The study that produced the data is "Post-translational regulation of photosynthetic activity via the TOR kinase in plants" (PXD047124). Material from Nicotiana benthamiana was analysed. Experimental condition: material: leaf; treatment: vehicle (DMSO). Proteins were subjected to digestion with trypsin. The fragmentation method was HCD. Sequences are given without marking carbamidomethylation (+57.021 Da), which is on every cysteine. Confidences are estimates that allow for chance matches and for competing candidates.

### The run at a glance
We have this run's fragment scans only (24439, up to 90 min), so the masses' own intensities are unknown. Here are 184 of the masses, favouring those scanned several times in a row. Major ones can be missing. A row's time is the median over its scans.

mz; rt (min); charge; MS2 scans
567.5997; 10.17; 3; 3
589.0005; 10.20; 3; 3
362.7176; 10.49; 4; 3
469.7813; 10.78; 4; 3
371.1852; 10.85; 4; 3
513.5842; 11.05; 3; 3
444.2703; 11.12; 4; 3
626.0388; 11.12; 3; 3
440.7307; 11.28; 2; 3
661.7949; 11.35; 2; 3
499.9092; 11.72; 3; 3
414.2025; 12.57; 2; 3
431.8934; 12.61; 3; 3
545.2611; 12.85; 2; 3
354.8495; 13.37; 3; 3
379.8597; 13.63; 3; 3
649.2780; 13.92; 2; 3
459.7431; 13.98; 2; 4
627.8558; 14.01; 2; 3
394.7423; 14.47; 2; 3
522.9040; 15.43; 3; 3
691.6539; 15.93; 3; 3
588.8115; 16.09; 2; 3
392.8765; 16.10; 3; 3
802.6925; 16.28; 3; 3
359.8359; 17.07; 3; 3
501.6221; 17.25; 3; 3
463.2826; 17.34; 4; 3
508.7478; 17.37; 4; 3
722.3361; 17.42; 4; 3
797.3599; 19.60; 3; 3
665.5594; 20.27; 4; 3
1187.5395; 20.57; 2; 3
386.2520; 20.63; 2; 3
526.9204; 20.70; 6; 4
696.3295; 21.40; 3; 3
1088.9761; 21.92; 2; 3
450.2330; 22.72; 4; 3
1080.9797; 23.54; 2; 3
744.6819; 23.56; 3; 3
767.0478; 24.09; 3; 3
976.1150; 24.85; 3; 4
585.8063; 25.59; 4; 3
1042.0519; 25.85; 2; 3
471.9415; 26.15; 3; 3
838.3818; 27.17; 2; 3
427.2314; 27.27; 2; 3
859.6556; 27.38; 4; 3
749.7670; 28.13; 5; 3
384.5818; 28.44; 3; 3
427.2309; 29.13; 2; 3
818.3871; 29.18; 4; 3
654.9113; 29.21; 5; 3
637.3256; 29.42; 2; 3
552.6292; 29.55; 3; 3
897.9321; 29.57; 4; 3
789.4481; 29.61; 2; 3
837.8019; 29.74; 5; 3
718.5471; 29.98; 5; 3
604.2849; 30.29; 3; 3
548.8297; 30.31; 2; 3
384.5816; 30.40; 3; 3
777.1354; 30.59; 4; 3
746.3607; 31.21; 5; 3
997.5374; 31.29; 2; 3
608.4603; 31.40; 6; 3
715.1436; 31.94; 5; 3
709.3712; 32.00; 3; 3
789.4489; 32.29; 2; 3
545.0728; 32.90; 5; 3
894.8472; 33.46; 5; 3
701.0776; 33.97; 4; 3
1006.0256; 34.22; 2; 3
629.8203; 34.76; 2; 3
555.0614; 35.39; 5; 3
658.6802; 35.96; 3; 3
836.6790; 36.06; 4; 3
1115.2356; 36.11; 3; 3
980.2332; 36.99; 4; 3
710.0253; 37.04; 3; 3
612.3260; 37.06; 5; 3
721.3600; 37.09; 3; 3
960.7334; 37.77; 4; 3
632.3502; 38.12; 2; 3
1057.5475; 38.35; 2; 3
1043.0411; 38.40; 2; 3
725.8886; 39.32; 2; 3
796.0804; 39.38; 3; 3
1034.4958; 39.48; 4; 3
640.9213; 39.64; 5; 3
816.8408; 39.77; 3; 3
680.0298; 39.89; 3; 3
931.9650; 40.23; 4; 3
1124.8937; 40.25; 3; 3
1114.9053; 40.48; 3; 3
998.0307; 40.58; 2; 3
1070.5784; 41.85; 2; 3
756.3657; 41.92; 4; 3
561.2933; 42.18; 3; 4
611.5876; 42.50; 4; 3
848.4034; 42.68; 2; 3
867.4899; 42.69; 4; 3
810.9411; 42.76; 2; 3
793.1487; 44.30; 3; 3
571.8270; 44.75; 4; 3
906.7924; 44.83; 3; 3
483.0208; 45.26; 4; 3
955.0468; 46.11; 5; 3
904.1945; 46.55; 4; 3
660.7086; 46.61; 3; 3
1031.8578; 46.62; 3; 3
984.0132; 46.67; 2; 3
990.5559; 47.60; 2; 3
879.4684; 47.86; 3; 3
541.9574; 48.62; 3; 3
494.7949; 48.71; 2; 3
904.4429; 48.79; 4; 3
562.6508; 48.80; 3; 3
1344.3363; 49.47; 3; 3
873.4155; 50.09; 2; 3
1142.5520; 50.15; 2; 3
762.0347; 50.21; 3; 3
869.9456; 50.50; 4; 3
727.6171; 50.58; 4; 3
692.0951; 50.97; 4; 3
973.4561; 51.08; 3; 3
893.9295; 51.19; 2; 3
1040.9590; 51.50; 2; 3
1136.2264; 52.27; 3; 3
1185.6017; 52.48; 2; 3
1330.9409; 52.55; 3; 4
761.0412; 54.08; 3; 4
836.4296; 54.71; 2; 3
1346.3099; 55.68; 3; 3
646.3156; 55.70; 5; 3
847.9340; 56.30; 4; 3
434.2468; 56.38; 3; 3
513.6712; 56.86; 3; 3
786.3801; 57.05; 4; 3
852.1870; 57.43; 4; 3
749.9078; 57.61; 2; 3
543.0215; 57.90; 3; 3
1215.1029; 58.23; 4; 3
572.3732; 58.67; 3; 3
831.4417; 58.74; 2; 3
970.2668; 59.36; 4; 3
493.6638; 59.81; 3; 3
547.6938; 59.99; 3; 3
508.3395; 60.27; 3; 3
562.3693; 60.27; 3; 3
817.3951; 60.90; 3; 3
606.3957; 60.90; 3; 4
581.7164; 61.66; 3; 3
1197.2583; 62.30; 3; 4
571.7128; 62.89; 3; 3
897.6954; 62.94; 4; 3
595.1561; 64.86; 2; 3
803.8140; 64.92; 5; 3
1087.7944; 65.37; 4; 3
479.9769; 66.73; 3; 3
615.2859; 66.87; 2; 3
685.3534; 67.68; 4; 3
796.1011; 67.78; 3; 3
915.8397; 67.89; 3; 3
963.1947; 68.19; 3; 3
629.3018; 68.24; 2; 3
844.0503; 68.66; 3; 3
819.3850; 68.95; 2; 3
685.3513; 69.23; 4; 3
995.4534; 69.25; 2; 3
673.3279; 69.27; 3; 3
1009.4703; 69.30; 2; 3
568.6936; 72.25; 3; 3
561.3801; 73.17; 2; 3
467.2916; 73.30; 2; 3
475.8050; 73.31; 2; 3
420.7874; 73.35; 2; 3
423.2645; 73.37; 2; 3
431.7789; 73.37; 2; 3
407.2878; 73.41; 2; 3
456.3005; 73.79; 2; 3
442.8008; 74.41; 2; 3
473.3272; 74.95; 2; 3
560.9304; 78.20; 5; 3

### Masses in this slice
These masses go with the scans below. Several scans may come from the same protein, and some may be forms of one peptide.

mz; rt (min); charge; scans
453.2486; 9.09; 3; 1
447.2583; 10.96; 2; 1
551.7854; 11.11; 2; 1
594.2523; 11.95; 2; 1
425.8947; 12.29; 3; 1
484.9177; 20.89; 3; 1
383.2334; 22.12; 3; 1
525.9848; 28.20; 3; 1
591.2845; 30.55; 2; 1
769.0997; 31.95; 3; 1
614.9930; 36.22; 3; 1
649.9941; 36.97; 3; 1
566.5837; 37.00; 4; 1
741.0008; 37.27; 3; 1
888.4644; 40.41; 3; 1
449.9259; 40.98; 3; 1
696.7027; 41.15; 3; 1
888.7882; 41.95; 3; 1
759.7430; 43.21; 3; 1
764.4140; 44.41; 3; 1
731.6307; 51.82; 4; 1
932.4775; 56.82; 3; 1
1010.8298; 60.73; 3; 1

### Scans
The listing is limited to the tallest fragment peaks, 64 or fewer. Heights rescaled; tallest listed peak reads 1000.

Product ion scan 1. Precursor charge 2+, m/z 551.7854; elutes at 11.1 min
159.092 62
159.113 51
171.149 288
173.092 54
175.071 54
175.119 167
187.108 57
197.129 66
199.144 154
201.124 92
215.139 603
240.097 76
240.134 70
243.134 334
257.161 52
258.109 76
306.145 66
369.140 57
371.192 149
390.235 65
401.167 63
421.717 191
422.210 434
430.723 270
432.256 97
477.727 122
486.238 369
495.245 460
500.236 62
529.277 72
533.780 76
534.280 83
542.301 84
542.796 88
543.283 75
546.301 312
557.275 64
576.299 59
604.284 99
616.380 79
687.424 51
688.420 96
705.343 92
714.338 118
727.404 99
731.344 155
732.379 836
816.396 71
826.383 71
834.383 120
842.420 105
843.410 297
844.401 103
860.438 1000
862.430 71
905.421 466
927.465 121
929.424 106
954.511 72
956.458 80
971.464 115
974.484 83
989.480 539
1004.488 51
Fragment matches: 159.092 [imm W] | 215.139 [a2] | 240.097 [int(EQ-18)] | 243.134 [b2] | 258.109 [int(EQ)] | 371.192 [b3] | 421.717 [y6-18(2+)] | 422.210 [y6-17(2+)] | 430.723 [y6(2+)] | 432.256 [y3] | 486.238 [y7-18(2+)] | 495.245 [y7(2+)] | 529.277 [y4-17] | 546.301 [y4] | 557.275 [b4] | 732.379 [y5] | 842.420 [y6-18] | 843.410 [y6-17] | 860.438 [y6] | 956.458 [b7] | 971.464 [y7-18] | 989.480 [y7]
Potential peptides:
#1 IEQWNREK, probability 99%

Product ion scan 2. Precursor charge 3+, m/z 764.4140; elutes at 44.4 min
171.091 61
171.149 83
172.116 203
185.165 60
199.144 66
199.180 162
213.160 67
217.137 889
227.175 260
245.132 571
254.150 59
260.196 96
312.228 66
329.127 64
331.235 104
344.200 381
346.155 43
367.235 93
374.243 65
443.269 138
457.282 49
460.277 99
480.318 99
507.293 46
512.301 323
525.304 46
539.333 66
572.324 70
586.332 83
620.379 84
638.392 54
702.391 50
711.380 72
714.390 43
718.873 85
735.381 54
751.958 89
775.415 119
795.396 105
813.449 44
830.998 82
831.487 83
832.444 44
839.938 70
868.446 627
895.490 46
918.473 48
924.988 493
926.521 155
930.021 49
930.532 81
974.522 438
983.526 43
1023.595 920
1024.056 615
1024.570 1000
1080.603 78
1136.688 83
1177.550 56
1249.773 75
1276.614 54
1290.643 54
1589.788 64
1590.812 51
Fragment matches: 171.149 [int(VV-28)] | 185.165 [int(IV-28)] | 199.144 [int(VV)] | 213.160 [int(IV)] | 217.137 [a2] | 245.132 [b2] | 260.196 [y2] | 312.228 [int(IVV)] | 331.235 [y3] | 344.200 [b3] | 443.269 [b4] | 460.277 [y4] | 718.873 [y13(2+)] | 775.415 [y14(2+)] | 839.938 [y15(2+)] | 868.446 [y16(2+)] | 924.988 [y17(2+)] | 974.522 [y18(2+)] | 1024.056 [y19(2+)] | 1080.603 [y20(2+)]
Potential peptides:
#1 MIVVLGELGGRDEYSLVEALK, probability 99%

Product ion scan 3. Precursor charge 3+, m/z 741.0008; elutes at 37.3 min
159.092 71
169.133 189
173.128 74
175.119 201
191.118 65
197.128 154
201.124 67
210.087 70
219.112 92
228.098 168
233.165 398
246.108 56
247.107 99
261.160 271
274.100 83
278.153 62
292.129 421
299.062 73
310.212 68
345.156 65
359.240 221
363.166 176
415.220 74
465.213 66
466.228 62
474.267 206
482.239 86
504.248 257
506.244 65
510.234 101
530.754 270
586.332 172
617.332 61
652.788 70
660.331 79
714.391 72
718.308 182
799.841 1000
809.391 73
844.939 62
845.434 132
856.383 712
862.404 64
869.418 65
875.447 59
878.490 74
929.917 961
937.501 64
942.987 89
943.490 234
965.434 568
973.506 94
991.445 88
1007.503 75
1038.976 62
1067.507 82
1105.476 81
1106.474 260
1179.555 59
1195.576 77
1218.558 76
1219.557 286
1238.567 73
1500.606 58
Fragment matches: 175.119 [y1] | 191.118 [int(FA-28)] | 219.112 [int(FA)] | 233.165 [int(FI-28)] | 261.160 [int(FI)] | 292.129 [b3] | 345.156 [b4-18] | 359.240 [y3] | 363.166 [b4] | 466.228 [y8(2+)] | 474.267 [y4] | 482.239 [a5] | 510.234 [b5] | 530.754 [y9(2+)] | 652.788 [y11(2+)] | 660.331 [y6] | 718.308 [y12(2+)] | 799.841 [y13(2+)] | 856.383 [y14(2+)] | 929.917 [y15(2+)] | 965.434 [y16(2+)] | 1038.976 [y17(2+)]
Potential peptides:
#1 SGFAFIYMEDERDADDAIR, probability 99%

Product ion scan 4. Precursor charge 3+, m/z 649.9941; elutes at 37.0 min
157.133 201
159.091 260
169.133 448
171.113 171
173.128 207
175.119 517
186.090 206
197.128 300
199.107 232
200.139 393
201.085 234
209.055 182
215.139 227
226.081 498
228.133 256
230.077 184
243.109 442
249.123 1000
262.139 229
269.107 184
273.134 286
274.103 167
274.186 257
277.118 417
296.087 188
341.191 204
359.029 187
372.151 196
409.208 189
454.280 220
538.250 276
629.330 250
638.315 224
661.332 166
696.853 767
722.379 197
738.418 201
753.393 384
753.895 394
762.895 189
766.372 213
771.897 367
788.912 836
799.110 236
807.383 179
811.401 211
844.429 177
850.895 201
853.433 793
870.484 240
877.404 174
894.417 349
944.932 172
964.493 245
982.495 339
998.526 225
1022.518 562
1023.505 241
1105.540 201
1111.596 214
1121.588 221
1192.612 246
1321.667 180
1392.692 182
Fragment matches: 226.081 [b2-17] | 243.109 [b2] | 262.139 [y2] | 372.151 [b3] | 409.208 [y3] | 538.250 [y4] | 661.332 [y11(2+)] | 696.853 [y12(2+)] | 753.393 [y13(2+)] | 753.895 [y13(2+) 13C] | 766.372 [y6] | 788.912 [y14(2+)] | 844.429 [y15-18(2+)] | 853.433 [y15(2+)] | 877.404 [y7-17] | 894.417 [y7] | 1022.518 [y8] | 1121.588 [y9] | 1192.612 [y10] | 1321.667 [y11] | 1392.692 [y12]
Potential peptides:
#1 NQEAIAEAVKQLDEFDK, probability 99%

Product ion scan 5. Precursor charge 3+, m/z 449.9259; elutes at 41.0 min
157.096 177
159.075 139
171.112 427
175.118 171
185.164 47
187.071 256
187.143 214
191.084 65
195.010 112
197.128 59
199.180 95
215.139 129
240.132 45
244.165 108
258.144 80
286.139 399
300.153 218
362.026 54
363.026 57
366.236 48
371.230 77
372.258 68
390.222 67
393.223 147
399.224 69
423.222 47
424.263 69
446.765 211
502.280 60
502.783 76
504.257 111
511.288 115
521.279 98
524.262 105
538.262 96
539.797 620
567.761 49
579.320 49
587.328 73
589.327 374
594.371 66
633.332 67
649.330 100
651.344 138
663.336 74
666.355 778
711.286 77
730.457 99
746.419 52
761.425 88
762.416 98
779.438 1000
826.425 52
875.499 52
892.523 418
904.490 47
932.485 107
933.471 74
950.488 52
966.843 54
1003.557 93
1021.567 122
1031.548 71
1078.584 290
Fragment matches: 157.096 [int(VG)] | 159.075 [int(GE-28)] | 171.112 [b2] | 187.071 [int(GE)] | 258.144 [y2-18] | 286.139 [int(VGE)] | 300.153 [int(GEI)] | 390.222 [y6(2+)] | 393.223 [y10(3+)] | 399.224 [int(LVGE)] | 423.222 [y3] | 446.765 [y7(2+)] | 502.280 [y8-18(2+)] | 502.783 [y8-18(2+) 13C] | 511.288 [y8(2+)] | 539.797 [y9(2+)] | 579.320 [y4] | 589.327 [y10(2+)] | 649.330 [y5-17] | 666.355 [y5] | 761.425 [y6-18] | 762.416 [y6-17] | 779.438 [y6] | 875.499 [y7-17] | 892.523 [y7] | 1003.557 [y8-18] | 1021.567 [y8] | 1078.584 [y9]
Potential peptides:
#1 GLVGEIISRFEK, probability 99%

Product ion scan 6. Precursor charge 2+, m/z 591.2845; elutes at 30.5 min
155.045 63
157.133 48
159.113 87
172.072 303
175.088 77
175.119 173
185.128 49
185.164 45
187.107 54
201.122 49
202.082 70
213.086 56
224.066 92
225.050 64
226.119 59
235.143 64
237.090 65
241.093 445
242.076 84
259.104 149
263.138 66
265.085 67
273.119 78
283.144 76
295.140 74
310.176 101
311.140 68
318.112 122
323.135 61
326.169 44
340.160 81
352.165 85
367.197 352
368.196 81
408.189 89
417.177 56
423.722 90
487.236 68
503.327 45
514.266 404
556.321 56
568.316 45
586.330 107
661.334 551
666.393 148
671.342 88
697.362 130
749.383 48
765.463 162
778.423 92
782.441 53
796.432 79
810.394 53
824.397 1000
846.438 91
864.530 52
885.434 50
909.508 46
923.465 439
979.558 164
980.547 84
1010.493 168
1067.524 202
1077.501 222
Fragment matches: 155.045 [b2-17] | 159.113 [int(SV-28)] | 172.072 [b2] | 187.107 [int(SV)] | 235.143 [int(VY-28)] | 241.093 [b3-18] | 242.076 [b3-17] | 259.104 [b3] | 263.138 [int(VY)] | 283.144 [int(YF-28)] | 310.176 [y2] | 311.140 [int(YF)] | 340.160 [b4-18] | 352.165 [int(FFG)] | 367.197 [y3] | 514.266 [y4] | 661.334 [y5] | 824.397 [y6] | 923.465 [y7] | 1010.493 [y8] | 1067.524 [y9]
Potential peptides:
#1 NGSVYFFGYK, probability 99%

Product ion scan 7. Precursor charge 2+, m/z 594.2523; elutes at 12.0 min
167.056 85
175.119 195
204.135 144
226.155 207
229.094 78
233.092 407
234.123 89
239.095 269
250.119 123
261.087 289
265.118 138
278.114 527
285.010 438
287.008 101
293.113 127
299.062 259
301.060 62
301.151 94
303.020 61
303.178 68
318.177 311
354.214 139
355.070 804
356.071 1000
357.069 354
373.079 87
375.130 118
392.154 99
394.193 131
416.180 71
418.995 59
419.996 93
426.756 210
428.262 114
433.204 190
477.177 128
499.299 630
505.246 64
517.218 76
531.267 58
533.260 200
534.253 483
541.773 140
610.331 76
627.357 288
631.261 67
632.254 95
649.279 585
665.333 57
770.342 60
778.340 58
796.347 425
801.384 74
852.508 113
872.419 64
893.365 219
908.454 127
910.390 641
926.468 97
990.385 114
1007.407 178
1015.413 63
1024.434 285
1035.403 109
Fragment matches: 204.135 [y2] | 250.119 [a2] | 261.087 [b2-17] | 278.114 [b2] | 301.151 [y3-17] | 318.177 [y3] | 375.130 [b3-17] | 392.154 [b3] | 416.180 [y4-17] | 433.204 [y4] | 534.253 [y5] | 632.254 [y6-17] | 649.279 [y6] | 778.340 [y7-18] | 796.347 [y7] | 893.365 [y8-17] | 910.390 [y8] | 1007.407 [y9-17] | 1024.434 [y9]
Potential peptides:
#1 YNNFDTDNGK, probability 99%

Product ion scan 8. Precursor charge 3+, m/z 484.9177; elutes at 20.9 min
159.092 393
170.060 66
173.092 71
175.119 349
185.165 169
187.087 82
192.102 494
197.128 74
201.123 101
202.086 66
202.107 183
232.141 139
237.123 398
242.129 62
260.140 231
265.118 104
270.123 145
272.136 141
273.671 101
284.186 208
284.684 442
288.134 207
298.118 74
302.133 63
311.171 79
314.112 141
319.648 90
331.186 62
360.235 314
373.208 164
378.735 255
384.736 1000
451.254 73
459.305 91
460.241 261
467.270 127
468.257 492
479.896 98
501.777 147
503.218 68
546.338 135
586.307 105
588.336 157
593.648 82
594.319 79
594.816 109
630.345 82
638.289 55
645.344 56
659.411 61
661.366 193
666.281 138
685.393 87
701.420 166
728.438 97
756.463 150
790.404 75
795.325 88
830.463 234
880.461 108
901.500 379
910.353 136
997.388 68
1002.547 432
Fragment matches: 159.092 [imm W] | 237.123 [a2] | 265.118 [b2] | 302.133 [int(TAE)] | 373.208 [y3] | 451.254 [y8(2+)] | 460.241 [y4] | 501.777 [y9(2+)] | 586.307 [y10-17(2+)] | 588.336 [y5] | 594.816 [y10(2+)] | 645.344 [y11(2+)] | 701.420 [y6] | 830.463 [y7] | 901.500 [y8] | 1002.547 [y9]
Potential peptides:
#1 YTWTAEIKSPEK, probability 99%

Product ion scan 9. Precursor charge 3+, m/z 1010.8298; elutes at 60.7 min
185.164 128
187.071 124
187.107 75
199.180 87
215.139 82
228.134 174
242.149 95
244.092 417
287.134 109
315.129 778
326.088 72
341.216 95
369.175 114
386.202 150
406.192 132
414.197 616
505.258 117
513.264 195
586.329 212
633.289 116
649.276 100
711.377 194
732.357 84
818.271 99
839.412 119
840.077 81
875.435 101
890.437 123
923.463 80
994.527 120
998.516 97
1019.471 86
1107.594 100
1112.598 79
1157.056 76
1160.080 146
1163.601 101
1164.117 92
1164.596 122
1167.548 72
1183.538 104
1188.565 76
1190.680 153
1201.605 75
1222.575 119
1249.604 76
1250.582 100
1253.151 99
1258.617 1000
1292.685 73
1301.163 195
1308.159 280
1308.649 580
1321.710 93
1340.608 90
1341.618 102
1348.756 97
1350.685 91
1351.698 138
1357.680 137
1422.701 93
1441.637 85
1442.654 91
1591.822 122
Fragment matches: 187.071 [b2] | 187.107 [y2-17] | 228.134 [int(GAV)] | 242.149 [int(QL)] | 244.092 [b3] | 287.134 [a4] | 315.129 [b4] | 341.216 [int(QLV)] | 386.202 [a5] | 406.192 [y4] | 414.197 [b5] | 505.258 [y5] | 513.264 [b6] | 649.276 [int(PTSYEA)] | 875.435 [y8] | 1222.575 [y11] | 1249.604 [y23-18(2+)] | 1258.617 [y23(2+)] | 1308.159 [y24(2+)] | 1350.685 [y12] | 1351.698 [y12 13C] | 1357.680 [y25(2+)] | 1591.822 [y15]
Potential peptides:
#1 DAGAVVPTSYEAFEGAIKEAFEQLVSDGK isolated at M+2, probability 90%

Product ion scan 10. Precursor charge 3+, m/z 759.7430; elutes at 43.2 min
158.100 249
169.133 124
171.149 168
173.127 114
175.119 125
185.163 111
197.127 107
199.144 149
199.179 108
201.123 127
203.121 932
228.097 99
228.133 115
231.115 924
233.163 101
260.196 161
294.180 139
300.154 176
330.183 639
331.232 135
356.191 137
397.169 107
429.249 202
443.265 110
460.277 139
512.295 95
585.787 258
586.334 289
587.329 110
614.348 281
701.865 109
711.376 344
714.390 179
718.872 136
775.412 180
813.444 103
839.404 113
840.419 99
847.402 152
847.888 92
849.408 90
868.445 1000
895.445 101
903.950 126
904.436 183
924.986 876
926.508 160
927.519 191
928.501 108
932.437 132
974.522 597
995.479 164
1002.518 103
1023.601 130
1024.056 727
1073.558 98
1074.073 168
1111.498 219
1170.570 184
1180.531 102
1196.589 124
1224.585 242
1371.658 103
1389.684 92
Fragment matches: 171.149 [int(VV-28)] | 173.127 [int(SL-28)] | 199.144 [int(VV)] | 201.123 [int(SL)] | 203.121 [a2] | 228.133 [int(LGG)] | 231.115 [b2] | 260.196 [y2] | 300.154 [int(LGE)] | 330.183 [b3] | 331.232 [y3] | 429.249 [b4] | 460.277 [y4] | 718.872 [y13(2+)] | 775.412 [y14(2+)] | 868.445 [y16(2+)] | 924.986 [y17(2+)] | 974.522 [y18(2+)] | 1024.056 [y19(2+)]
Potential peptides:
#1 MVVVLGELGGRDEYSLVEALK, probability 90%

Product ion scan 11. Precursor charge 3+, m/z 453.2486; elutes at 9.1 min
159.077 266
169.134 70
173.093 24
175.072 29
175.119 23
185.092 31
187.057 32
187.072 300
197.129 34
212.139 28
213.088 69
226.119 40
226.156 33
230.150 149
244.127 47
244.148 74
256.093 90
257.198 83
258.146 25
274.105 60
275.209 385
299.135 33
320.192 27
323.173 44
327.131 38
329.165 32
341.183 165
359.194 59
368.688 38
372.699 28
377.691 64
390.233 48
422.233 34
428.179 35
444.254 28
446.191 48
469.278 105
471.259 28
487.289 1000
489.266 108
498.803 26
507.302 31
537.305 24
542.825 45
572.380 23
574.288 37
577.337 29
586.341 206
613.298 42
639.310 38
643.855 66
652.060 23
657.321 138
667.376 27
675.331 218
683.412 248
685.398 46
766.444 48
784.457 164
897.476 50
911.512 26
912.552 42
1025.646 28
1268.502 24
Fragment matches: 159.077 [a2] | 169.134 [int(PV-28)] | 173.093 [int(AT)] | 185.092 [int(PD-28)] | 187.072 [b2] | 197.129 [int(PV)] | 212.139 [int(TK-18)] | 213.088 [int(PD)] | 230.150 [int(TK)] | 244.148 [y4(2+)] | 256.093 [b3-18] | 257.198 [y2-18] | 274.105 [b3] | 275.209 [y2] | 327.131 [b4-18] | 329.165 [b7-18(2+)] | 341.183 [int(PDK)] | 377.691 [b8-18(2+)] | 390.233 [y3] | 428.179 [b5-18] | 446.191 [b5] | 469.278 [y4-18] | 487.289 [y4] | 507.302 [y9(2+)] | 537.305 [int(PVPDK)] | 542.825 [y10(2+)] | 574.288 [b6] | 577.337 [y11-18(2+)] | 586.341 [y11(2+)] | 643.855 [y12(2+)] | 657.321 [b7-18] | 675.331 [b7] | 683.412 [y6] | 766.444 [y7-18] | 784.457 [y7] | 912.552 [y8]
Potential peptides:
#1 ADSATKTPVPDKK, probability 99%

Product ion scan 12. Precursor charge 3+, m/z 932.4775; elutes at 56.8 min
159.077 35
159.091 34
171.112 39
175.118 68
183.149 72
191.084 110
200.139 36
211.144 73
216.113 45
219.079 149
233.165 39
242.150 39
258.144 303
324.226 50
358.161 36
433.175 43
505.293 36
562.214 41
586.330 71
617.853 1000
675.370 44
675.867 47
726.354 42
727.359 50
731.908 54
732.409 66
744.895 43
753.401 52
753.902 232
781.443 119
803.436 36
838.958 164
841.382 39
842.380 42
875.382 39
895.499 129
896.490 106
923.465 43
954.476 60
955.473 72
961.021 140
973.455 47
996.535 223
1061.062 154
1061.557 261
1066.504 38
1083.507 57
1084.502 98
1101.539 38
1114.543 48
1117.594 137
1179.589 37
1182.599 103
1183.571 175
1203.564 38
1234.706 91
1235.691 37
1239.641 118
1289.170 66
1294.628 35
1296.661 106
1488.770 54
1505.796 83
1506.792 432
Fragment matches: 171.112 [int(VA)] | 175.118 [y1] | 183.149 [int(PI-28)] | 191.084 [a2] | 211.144 [int(PI)] | 219.079 [b2] | 258.144 [int(SVA)] | 358.161 [int(DEL)] | 433.175 [b4] | 505.293 [y10(2+)] | 562.214 [b5] | 617.853 [y12(2+)] | 675.370 [y13(2+)] | 675.867 [y13(2+) 13C] | 731.908 [y14(2+)] | 732.409 [y14(2+) 13C] | 781.443 [y15(2+)] | 838.958 [y16(2+)] | 875.382 [b8] | 895.499 [y17(2+)] | 961.021 [y18(2+)] | 996.535 [y19(2+)] | 1061.062 [y20(2+)] | 1061.557 [y20(2+) 13C] | 1117.594 [y21(2+)] | 1182.599 [b22(2+)] | 1234.706 [y12] | 1239.641 [y23(2+)] | 1289.170 [y24(2+)]
Potential peptides:
#1 SMVDELEAMLDVIDPQPGGRPISVAR, probability 99%

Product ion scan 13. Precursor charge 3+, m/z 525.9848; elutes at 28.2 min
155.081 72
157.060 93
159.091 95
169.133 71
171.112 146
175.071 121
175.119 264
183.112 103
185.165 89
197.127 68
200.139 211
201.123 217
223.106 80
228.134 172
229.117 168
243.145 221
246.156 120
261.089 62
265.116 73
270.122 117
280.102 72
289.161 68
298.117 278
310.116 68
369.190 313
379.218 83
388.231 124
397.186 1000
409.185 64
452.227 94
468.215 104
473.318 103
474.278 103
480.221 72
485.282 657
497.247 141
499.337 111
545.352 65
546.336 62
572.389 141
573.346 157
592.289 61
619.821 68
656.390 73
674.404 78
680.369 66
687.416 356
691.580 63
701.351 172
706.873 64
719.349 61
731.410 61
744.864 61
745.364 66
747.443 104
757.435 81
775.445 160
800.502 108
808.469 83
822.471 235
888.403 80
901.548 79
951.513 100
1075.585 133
Fragment matches: 200.139 [y2-18] | 201.123 [y2-17] | 379.218 [b7-18(2+)] | 388.231 [b7(2+)] | 473.318 [y4] | 474.278 [b4] | 572.389 [y5] | 573.346 [b5] | 656.390 [b6-18] | 674.404 [b6] | 687.416 [y6] | 757.435 [b7-18] | 775.445 [b7] | 800.502 [y7] | 901.548 [y8]
Potential peptides:
#1 RLFGVTTLDVVRAK isolated at M+1, probability 99%

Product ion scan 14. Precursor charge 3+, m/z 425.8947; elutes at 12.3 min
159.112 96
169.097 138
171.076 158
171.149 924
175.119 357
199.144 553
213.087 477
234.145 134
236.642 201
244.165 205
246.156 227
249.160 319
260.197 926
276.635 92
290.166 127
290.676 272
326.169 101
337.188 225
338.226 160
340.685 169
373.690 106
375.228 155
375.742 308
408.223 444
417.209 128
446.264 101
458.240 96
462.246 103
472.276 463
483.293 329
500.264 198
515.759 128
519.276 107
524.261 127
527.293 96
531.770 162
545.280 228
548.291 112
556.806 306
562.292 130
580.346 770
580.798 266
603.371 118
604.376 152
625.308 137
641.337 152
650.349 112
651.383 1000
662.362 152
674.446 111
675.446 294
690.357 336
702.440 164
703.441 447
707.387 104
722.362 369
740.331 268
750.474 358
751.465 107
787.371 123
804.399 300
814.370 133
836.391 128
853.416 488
Fragment matches: 236.642 [y4(2+)] | 249.160 [a2] | 260.197 [y2] | 326.169 [int(PDI)] | 375.228 [y3] | 472.276 [y4] | 500.264 [y8(2+)] | 527.293 [int(LREQ)] | 548.291 [y9-17(2+)] | 556.806 [y9(2+)] | 562.292 [b4] | 662.362 [a5] | 690.357 [b5] | 787.371 [b6-17] | 804.399 [b6]
Potential peptides:
#1 YLREQNPDIK, probability 99%

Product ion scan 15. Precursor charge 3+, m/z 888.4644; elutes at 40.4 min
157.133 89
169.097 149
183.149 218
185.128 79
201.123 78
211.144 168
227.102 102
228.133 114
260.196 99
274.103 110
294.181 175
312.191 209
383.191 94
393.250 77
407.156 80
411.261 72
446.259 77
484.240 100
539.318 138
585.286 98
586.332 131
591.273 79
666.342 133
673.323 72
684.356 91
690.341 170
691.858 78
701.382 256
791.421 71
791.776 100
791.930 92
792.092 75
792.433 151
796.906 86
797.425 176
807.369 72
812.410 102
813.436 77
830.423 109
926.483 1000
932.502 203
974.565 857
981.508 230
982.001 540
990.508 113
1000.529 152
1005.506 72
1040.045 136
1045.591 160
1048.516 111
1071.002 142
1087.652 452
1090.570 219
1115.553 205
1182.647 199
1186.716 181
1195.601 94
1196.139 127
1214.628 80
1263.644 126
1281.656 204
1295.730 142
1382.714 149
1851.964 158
Fragment matches: 260.196 [y2] | 274.103 [b3] | 294.181 [int(PLT-18)] | 312.191 [int(PLT)] | 411.261 [int(PLTV)] | 446.259 [y4] | 484.240 [b5] | 539.318 [int(PLTVQ)] | 585.286 [b6] | 666.342 [b7-18] | 684.356 [b7] | 791.930 [y15(2+)] | 792.433 [y15(2+) 13C] | 797.425 [y23(3+)] | 812.410 [b8] | 926.483 [y18(2+)] | 932.502 [y9] | 981.508 [y19-18(2+)] | 982.001 [y19-17(2+)] | 990.508 [y19(2+)] | 1040.045 [y20(2+)] | 1045.591 [y10] | 1090.570 [y21(2+)] | 1182.647 [y11] | 1295.730 [y12] | 1851.964 [y18]
Potential peptides:
#1 SGEPLTVQPGDGMVLHLSQASLGELK, probability 90%

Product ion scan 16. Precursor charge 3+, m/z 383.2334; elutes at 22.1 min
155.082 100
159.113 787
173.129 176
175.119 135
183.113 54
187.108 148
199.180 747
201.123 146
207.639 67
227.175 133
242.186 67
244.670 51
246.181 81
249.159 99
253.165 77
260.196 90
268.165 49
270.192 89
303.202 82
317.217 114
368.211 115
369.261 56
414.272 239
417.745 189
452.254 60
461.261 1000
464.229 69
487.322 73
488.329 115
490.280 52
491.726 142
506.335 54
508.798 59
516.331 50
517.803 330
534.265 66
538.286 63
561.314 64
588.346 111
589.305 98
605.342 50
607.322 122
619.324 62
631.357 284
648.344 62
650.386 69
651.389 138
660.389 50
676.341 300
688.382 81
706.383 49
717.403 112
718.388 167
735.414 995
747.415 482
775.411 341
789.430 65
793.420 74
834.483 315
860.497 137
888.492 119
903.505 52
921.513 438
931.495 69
Fragment matches: 159.113 [int(SV-28)] | 173.129 [int(LS-28)] | 183.113 [int(LS-18)] | 187.108 [int(SV)] | 199.180 [a2] | 201.123 [int(LS)] | 227.175 [b2] | 246.181 [y2] | 303.202 [y3] | 368.211 [y6(2+)] | 417.745 [y7(2+)] | 452.254 [y8-18(2+)] | 461.261 [y8(2+)] | 490.280 [int(SVFR)] | 508.798 [y9-18(2+)] | 517.803 [y9(2+)] | 588.346 [y5] | 717.403 [y6-18] | 718.388 [y6-17] | 735.414 [y6] | 834.483 [y7] | 903.505 [y8-18] | 921.513 [y8]
Potential peptides:
#1 LLSVFREGVK, probability 99%

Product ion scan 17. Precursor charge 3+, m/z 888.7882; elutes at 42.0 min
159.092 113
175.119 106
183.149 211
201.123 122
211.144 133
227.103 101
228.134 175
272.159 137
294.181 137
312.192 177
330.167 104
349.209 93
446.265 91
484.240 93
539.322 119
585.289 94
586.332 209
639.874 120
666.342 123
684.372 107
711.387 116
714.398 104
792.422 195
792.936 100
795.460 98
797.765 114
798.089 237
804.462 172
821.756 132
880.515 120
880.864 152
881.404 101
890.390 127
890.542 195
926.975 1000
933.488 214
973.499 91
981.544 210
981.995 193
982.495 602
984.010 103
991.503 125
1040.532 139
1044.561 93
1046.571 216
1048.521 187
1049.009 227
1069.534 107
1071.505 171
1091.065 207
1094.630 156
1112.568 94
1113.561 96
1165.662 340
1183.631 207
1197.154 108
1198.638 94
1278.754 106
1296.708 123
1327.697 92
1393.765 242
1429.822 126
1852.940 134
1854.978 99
Relative to scan 15, the neutral mass is about 0.97 Da heavier. Recurring here: that scan's b5, b6 and y4. Shifted by that mass, divided by the ion's charge: that scan's y9 to 933.488, y10 to 1046.571, y11 to 1183.631, y12 to 1296.708, y15(2+) to 792.422.
Fragment matches: 272.159 [int(ASL)] | 294.181 [int(PLT-18)] | 312.192 [int(PLT)] | 330.167 [int(LSQ(deam))] | 446.265 [y4] | 484.240 [b5] | 539.322 [int(PLTVQ)] | 585.289 [b6] | 666.342 [b7-18] | 792.422 [y15(2+)] | 926.975 [y18(2+)] | 933.488 [y9] | 981.995 [y19-18(2+)] | 982.495 [y19-17(2+)] | 1040.532 [y20(2+)] | 1046.571 [y10] | 1091.065 [y21(2+)] | 1183.631 [y11] | 1296.708 [y12] | 1852.940 [y18]
Potential peptides:
#1 SGEPLTVQPGDGMVLHLSQ(deam)ASLGELK, probability 85%

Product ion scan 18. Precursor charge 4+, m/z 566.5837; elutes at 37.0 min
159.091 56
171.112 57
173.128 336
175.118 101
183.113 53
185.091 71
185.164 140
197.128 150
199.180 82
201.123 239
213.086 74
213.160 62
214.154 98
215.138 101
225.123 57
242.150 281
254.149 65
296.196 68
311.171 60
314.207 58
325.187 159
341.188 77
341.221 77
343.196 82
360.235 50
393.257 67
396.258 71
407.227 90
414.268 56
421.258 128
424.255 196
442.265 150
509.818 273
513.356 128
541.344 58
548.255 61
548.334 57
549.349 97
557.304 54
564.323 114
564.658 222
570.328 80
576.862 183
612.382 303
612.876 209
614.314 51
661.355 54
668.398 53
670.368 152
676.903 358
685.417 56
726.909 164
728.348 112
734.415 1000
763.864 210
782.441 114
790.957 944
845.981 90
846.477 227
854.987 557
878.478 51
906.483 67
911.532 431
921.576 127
Fragment matches: 171.112 [int(GI)] | 173.128 [int(TV-28)] | 183.113 [int(TV-18)] | 185.164 [int(VI-28)] | 197.128 [int(IT-18)] | 201.123 [int(TV)] | 213.160 [int(VI)] | 214.154 [a3] | 215.138 [int(IT)] | 242.150 [b3] | 296.196 [int(ITV-18)] | 314.207 [int(ITV)] | 325.187 [b4-18] | 343.196 [b4] | 414.268 [a5] | 424.255 [b5-18] | 442.265 [b5] | 541.344 [y9(2+)] | 570.328 [y15(3+)] | 576.862 [y10(2+)] | 612.382 [y11(2+)] | 676.903 [y12(2+)] | 734.415 [y13(2+)] | 782.441 [y14-17(2+)] | 790.957 [y14(2+)] | 845.981 [y15-18(2+)] | 846.477 [y15-17(2+)] | 854.987 [y15(2+)]
Potential peptides:
#1 AGITVIQIDEAALREGLPLRK, probability 99%

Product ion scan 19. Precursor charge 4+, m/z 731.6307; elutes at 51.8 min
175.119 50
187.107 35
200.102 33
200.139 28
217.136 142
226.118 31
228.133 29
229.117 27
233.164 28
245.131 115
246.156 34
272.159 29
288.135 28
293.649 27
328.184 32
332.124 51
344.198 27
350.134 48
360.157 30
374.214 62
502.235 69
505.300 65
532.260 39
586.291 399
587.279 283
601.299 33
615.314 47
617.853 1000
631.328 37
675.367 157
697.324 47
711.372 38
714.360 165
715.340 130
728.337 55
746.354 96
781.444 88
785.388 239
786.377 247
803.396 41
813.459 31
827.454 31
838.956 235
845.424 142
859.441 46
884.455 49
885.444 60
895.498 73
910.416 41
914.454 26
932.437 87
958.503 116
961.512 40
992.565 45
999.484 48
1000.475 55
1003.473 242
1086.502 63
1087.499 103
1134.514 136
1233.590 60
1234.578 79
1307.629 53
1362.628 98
Compared with scan 12, this peptide measures about 128.08 Da heavier. Recurring here: scan 12's y1, y10(2+), y12(2+), y13(2+), y15(2+), y16(2+) and y17(2+). Shifted by that mass: that scan's b8 to 1003.473 (b9 here).
Fragment matches: 175.119 [y1] | 187.107 [int(SV)] | 226.118 [int(PQ)] | 229.117 [int(LD)] | 246.156 [y2] | 328.184 [int(LDV)] | 332.124 [int(EAM)] | 360.157 [int(MLD)] | 505.300 [y10(2+)] | 617.853 [y12(2+)] | 675.367 [y13(2+)] | 781.444 [y15(2+)] | 785.388 [b7-18] | 803.396 [b7] | 838.956 [y16(2+)] | 895.498 [y17(2+)] | 932.437 [b8] | 992.565 [y10-17] | 1003.473 [b9] | 1134.514 [b10] | 1362.628 [b12]
Potential peptides:
#1 KSMVDELEAMLDVIDPQPGGRPISVAR, probability 90%
Probably co-isolated: MLVGMVDVIFSDVAQPDQAR (3+, m/z 731.04): 245.131 [b2] | 344.198 [b3] | 374.214 [y3] | 532.260 [b5] | 586.291 [y5] | 631.328 [b6] | 746.354 [b7] | 845.424 [b8] | 884.455 [y8] | 958.503 [b9] | 999.484 [y9] | 1233.590 [y11] | 1307.629 [b12]

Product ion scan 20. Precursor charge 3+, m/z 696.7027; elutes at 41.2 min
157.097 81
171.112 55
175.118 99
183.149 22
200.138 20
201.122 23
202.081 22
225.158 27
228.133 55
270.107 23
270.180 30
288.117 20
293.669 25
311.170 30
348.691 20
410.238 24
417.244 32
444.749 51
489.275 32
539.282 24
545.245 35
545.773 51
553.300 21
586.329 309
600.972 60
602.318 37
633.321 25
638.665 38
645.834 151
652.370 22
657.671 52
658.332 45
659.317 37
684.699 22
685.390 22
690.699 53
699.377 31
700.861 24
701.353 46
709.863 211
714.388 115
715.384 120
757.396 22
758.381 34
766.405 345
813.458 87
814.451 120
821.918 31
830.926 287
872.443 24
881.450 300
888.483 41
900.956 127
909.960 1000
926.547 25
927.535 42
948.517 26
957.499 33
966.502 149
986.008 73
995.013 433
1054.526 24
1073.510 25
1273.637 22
Fragment matches: 157.097 [b2] | 171.112 [int(GL)] | 175.118 [y1] | 201.122 [int(SL)] | 228.133 [int(GLG)] | 270.107 [int(GTE-18)] | 270.180 [b3] | 288.117 [int(GTE)] | 410.238 [b5-18] | 417.244 [y3] | 444.749 [y7(2+)] | 539.282 [b6-18] | 545.773 [y9(2+)] | 602.318 [y10(2+)] | 633.321 [y5] | 645.834 [y11(2+)] | 652.370 [b7-18] | 690.699 [p-18(3+)] | 700.861 [y12-18(2+)] | 701.353 [y12-17(2+)] | 709.863 [y12(2+)] | 757.396 [y13-18(2+)] | 766.405 [y13(2+)] | 821.918 [y14-18(2+)] | 830.926 [y14(2+)] | 872.443 [y15-18(2+)] | 881.450 [y15(2+)] | 888.483 [y7] | 900.956 [y16-18(2+)] | 909.960 [y16(2+)] | 957.499 [b18(2+)] | 966.502 [y17(2+)] | 986.008 [y18-18(2+)] | 995.013 [y18(2+)] | 1073.510 [y9-17] | 1273.637 [y11-17]
Potential peptides:
#1 VGLGTELQSLSDRVSELER, probability 99%

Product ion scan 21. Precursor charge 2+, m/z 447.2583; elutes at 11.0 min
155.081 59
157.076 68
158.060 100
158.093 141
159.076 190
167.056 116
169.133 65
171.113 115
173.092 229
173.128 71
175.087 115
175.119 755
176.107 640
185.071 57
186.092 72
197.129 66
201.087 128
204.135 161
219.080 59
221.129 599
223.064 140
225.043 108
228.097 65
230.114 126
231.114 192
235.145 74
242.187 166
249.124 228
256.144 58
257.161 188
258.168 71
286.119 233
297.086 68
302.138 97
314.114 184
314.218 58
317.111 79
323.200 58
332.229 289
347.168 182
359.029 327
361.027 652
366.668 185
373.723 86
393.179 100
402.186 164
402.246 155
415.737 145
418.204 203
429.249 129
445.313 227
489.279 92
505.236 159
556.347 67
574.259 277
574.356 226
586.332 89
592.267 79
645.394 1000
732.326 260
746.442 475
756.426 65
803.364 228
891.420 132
Fragment matches: 204.135 [y2] | 221.129 [a2] | 231.114 [b2-18] | 249.124 [b2] | 314.218 [y3-18] | 323.200 [y6(2+)] | 332.229 [y3] | 373.723 [y7(2+)] | 445.313 [y4] | 556.347 [y5-18] | 574.356 [y5] | 645.394 [y6] | 746.442 [y7]
Potential peptides:
#1 FTAEIKGK, probability 99%

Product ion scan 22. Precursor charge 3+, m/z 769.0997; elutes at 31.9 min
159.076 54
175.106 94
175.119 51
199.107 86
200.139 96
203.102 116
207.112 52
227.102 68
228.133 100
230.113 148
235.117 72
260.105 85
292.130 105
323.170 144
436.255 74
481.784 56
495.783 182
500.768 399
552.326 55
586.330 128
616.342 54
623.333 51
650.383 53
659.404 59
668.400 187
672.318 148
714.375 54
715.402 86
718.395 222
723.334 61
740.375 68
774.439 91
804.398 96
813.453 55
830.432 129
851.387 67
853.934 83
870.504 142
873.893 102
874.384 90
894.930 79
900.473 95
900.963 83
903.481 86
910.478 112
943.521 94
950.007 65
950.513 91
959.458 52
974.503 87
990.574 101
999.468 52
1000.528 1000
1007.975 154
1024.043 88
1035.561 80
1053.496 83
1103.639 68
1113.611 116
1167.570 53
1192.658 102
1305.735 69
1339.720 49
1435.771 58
Fragment matches: 175.106 [a2] | 203.102 [b2] | 323.170 [int(PPQ)] | 436.255 [int(PPQI)] | 500.768 [y9(2+)] | 659.404 [y6] | 668.400 [int(PVKEIT)] | 718.395 [y13(2+)] | 774.439 [y7] | 870.504 [b8] | 903.481 [y8] | 950.513 [b9-17] | 1000.528 [y9] | 1113.611 [y10] | 1192.658 [b11] | 1305.735 [b12] | 1435.771 [y13]
Potential peptides:
#1 TTPVKEITPPQIPEDLNTAIK, probability 90%

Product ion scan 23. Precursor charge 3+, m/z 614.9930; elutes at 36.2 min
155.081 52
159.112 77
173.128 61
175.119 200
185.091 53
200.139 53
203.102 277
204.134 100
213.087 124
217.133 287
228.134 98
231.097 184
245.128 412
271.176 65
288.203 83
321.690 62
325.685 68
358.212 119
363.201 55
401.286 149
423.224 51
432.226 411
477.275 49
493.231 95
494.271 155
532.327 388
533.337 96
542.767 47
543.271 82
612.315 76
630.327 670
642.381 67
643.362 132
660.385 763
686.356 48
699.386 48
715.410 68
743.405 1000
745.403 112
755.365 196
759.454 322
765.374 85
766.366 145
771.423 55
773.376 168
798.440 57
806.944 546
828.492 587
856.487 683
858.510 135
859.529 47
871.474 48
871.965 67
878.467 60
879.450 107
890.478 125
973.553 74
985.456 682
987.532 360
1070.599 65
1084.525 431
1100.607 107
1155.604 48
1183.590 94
Fragment matches: 175.119 [y1] | 185.091 [int(SP)] | 200.139 [int(VQ-28)] | 203.102 [a2] | 213.087 [b2-18] | 228.134 [int(VQ)] | 231.097 [b2] | 271.176 [y2-17] | 288.203 [y2] | 358.212 [int(MLL)] | 401.286 [y3] | 493.231 [b9(2+)] | 532.327 [y4] | 542.767 [b10(2+)] | 643.362 [y5-17] | 660.385 [y5] | 755.365 [b7-18] | 759.454 [y6] | 771.423 [y13(2+)] | 773.376 [b7] | 806.944 [y14(2+)] | 973.553 [y8] | 985.456 [b9] | 1070.599 [y9] | 1084.525 [b10] | 1155.604 [a11] | 1183.590 [b11]
Potential peptides:
#1 TEAERVSPDVVQMLLR, probability 90%

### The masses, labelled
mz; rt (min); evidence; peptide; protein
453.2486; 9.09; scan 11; ADSATKTPVPDKK; a variant or close relative of Histone deacetylase HDT1-like (A0A1U7VH13)
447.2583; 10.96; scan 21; FTAEIKGK; BAG family molecular chaperone regulator 7 (A0A1U7XVV9)
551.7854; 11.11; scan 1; IEQWNREK; Splicing factor U2af small subunit B-like (A0A1U7VEM4)
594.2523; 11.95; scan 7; YNNFDTDNGK; Splicing factor U2af small subunit B-like (A0A1U7VEM4)
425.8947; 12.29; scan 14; YLREQNPDIK; Cysteine synthase (A0A1U7X0M4)
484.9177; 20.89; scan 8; YTWTAEIKSPEK; BAG family molecular chaperone regulator 7 (A0A1U7XVV9)
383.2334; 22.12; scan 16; LLSVFREGVK; 5-methyltetrahydropteroyltriglutamate--homocysteine S-methyltransferase (A0A1U7YNZ6)
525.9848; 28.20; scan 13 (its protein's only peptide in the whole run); RLFGVTTLDVVRAK isolated at M+1; Malate dehydrogenase (A0A1U7YI28) (rests on one peptide)
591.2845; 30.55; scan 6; NGSVYFFGYK; Histone deacetylase HDT1-like (A0A1U7VH13)
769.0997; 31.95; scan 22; TTPVKEITPPQIPEDLNTAIK; ATP citrate synthase (A0A1U7XHS1)
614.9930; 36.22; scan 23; TEAERVSPDVVQMLLR; VATG1
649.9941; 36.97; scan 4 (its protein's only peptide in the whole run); NQEAIAEAVKQLDEFDK; Tripeptidyl-peptidase 2 (A0A1U7Y430) (rests on one peptide)
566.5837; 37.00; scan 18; AGITVIQIDEAALREGLPLRK; 5-methyltetrahydropteroyltriglutamate--homocysteine S-methyltransferase (A0A1U7YNZ6)
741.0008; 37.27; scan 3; SGFAFIYMEDERDADDAIR; Serine/arginine-rich splicing factor RS41-like isoform X1 (A0A1U7V8P4)
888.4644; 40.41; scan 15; SGEPLTVQPGDGMVLHLSQASLGELK; Histone deacetylase HDT1-like (A0A1U7VH13)
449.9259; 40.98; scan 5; GLVGEIISRFEK; NDPK2
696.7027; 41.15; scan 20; VGLGTELQSLSDRVSELER; BAG family molecular chaperone regulator 7 (A0A1U7XVV9)
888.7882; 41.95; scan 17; SGEPLTVQPGDGMVLHLSQ(deam)ASLGELK; Histone deacetylase HDT1-like (A0A1U7VH13)
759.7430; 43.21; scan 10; MVVVLGELGGRDEYSLVEALK; a variant or close relative of ATP citrate synthase (A0A1U7XHS1)
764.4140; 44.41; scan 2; MIVVLGELGGRDEYSLVEALK; ATP citrate synthase (A0A1U7XHS1)
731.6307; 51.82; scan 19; KSMVDELEAMLDVIDPQPGGRPISVAR; BAG family molecular chaperone regulator 7 (A0A1U7XVV9)
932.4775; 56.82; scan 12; SMVDELEAMLDVIDPQPGGRPISVAR; BAG family molecular chaperone regulator 7 (A0A1U7XVV9)
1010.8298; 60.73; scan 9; DAGAVVPTSYEAFEGAIKEAFEQLVSDGK isolated at M+2; ATP citrate synthase (A0A1U7XHS1)

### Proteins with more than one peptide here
- Scans 1 and 7: 2 peptides of Splicing factor U2af small subunit B-like (LOC104212648, A0A1U7VEM4, Nicotiana sylvestris). These scans cover residues 304-311 and 319-328 of its 347 residues.
- Scans 2, 9, 10 and 22: 4 peptides of ATP citrate synthase (LOC104238819, A0A1U7XHS1, Nicotiana sylvestris) or of its close relatives.
- Scans 6, 11, 15 and 17: 3 peptides of Histone deacetylase HDT1-like (LOC104215953, A0A1U7VH13, Nicotiana sylvestris) or of its close relatives.
- Scans 8, 12, 19, 20 and 21: 5 peptides of BAG family molecular chaperone regulator 7 (LOC104242761, A0A1U7XVV9, Nicotiana sylvestris). These scans cover residues 95-113, 132-143, 171-178 and 342-368 of its 407 residues.
- Scans 16 and 18: 2 peptides of 5-methyltetrahydropteroyltriglutamate--homocysteine S-methyltransferase (LOC104249971, A0A1U7YNZ6, Nicotiana sylvestris). These scans cover residues 597-617 and 679-688 of its 765 residues.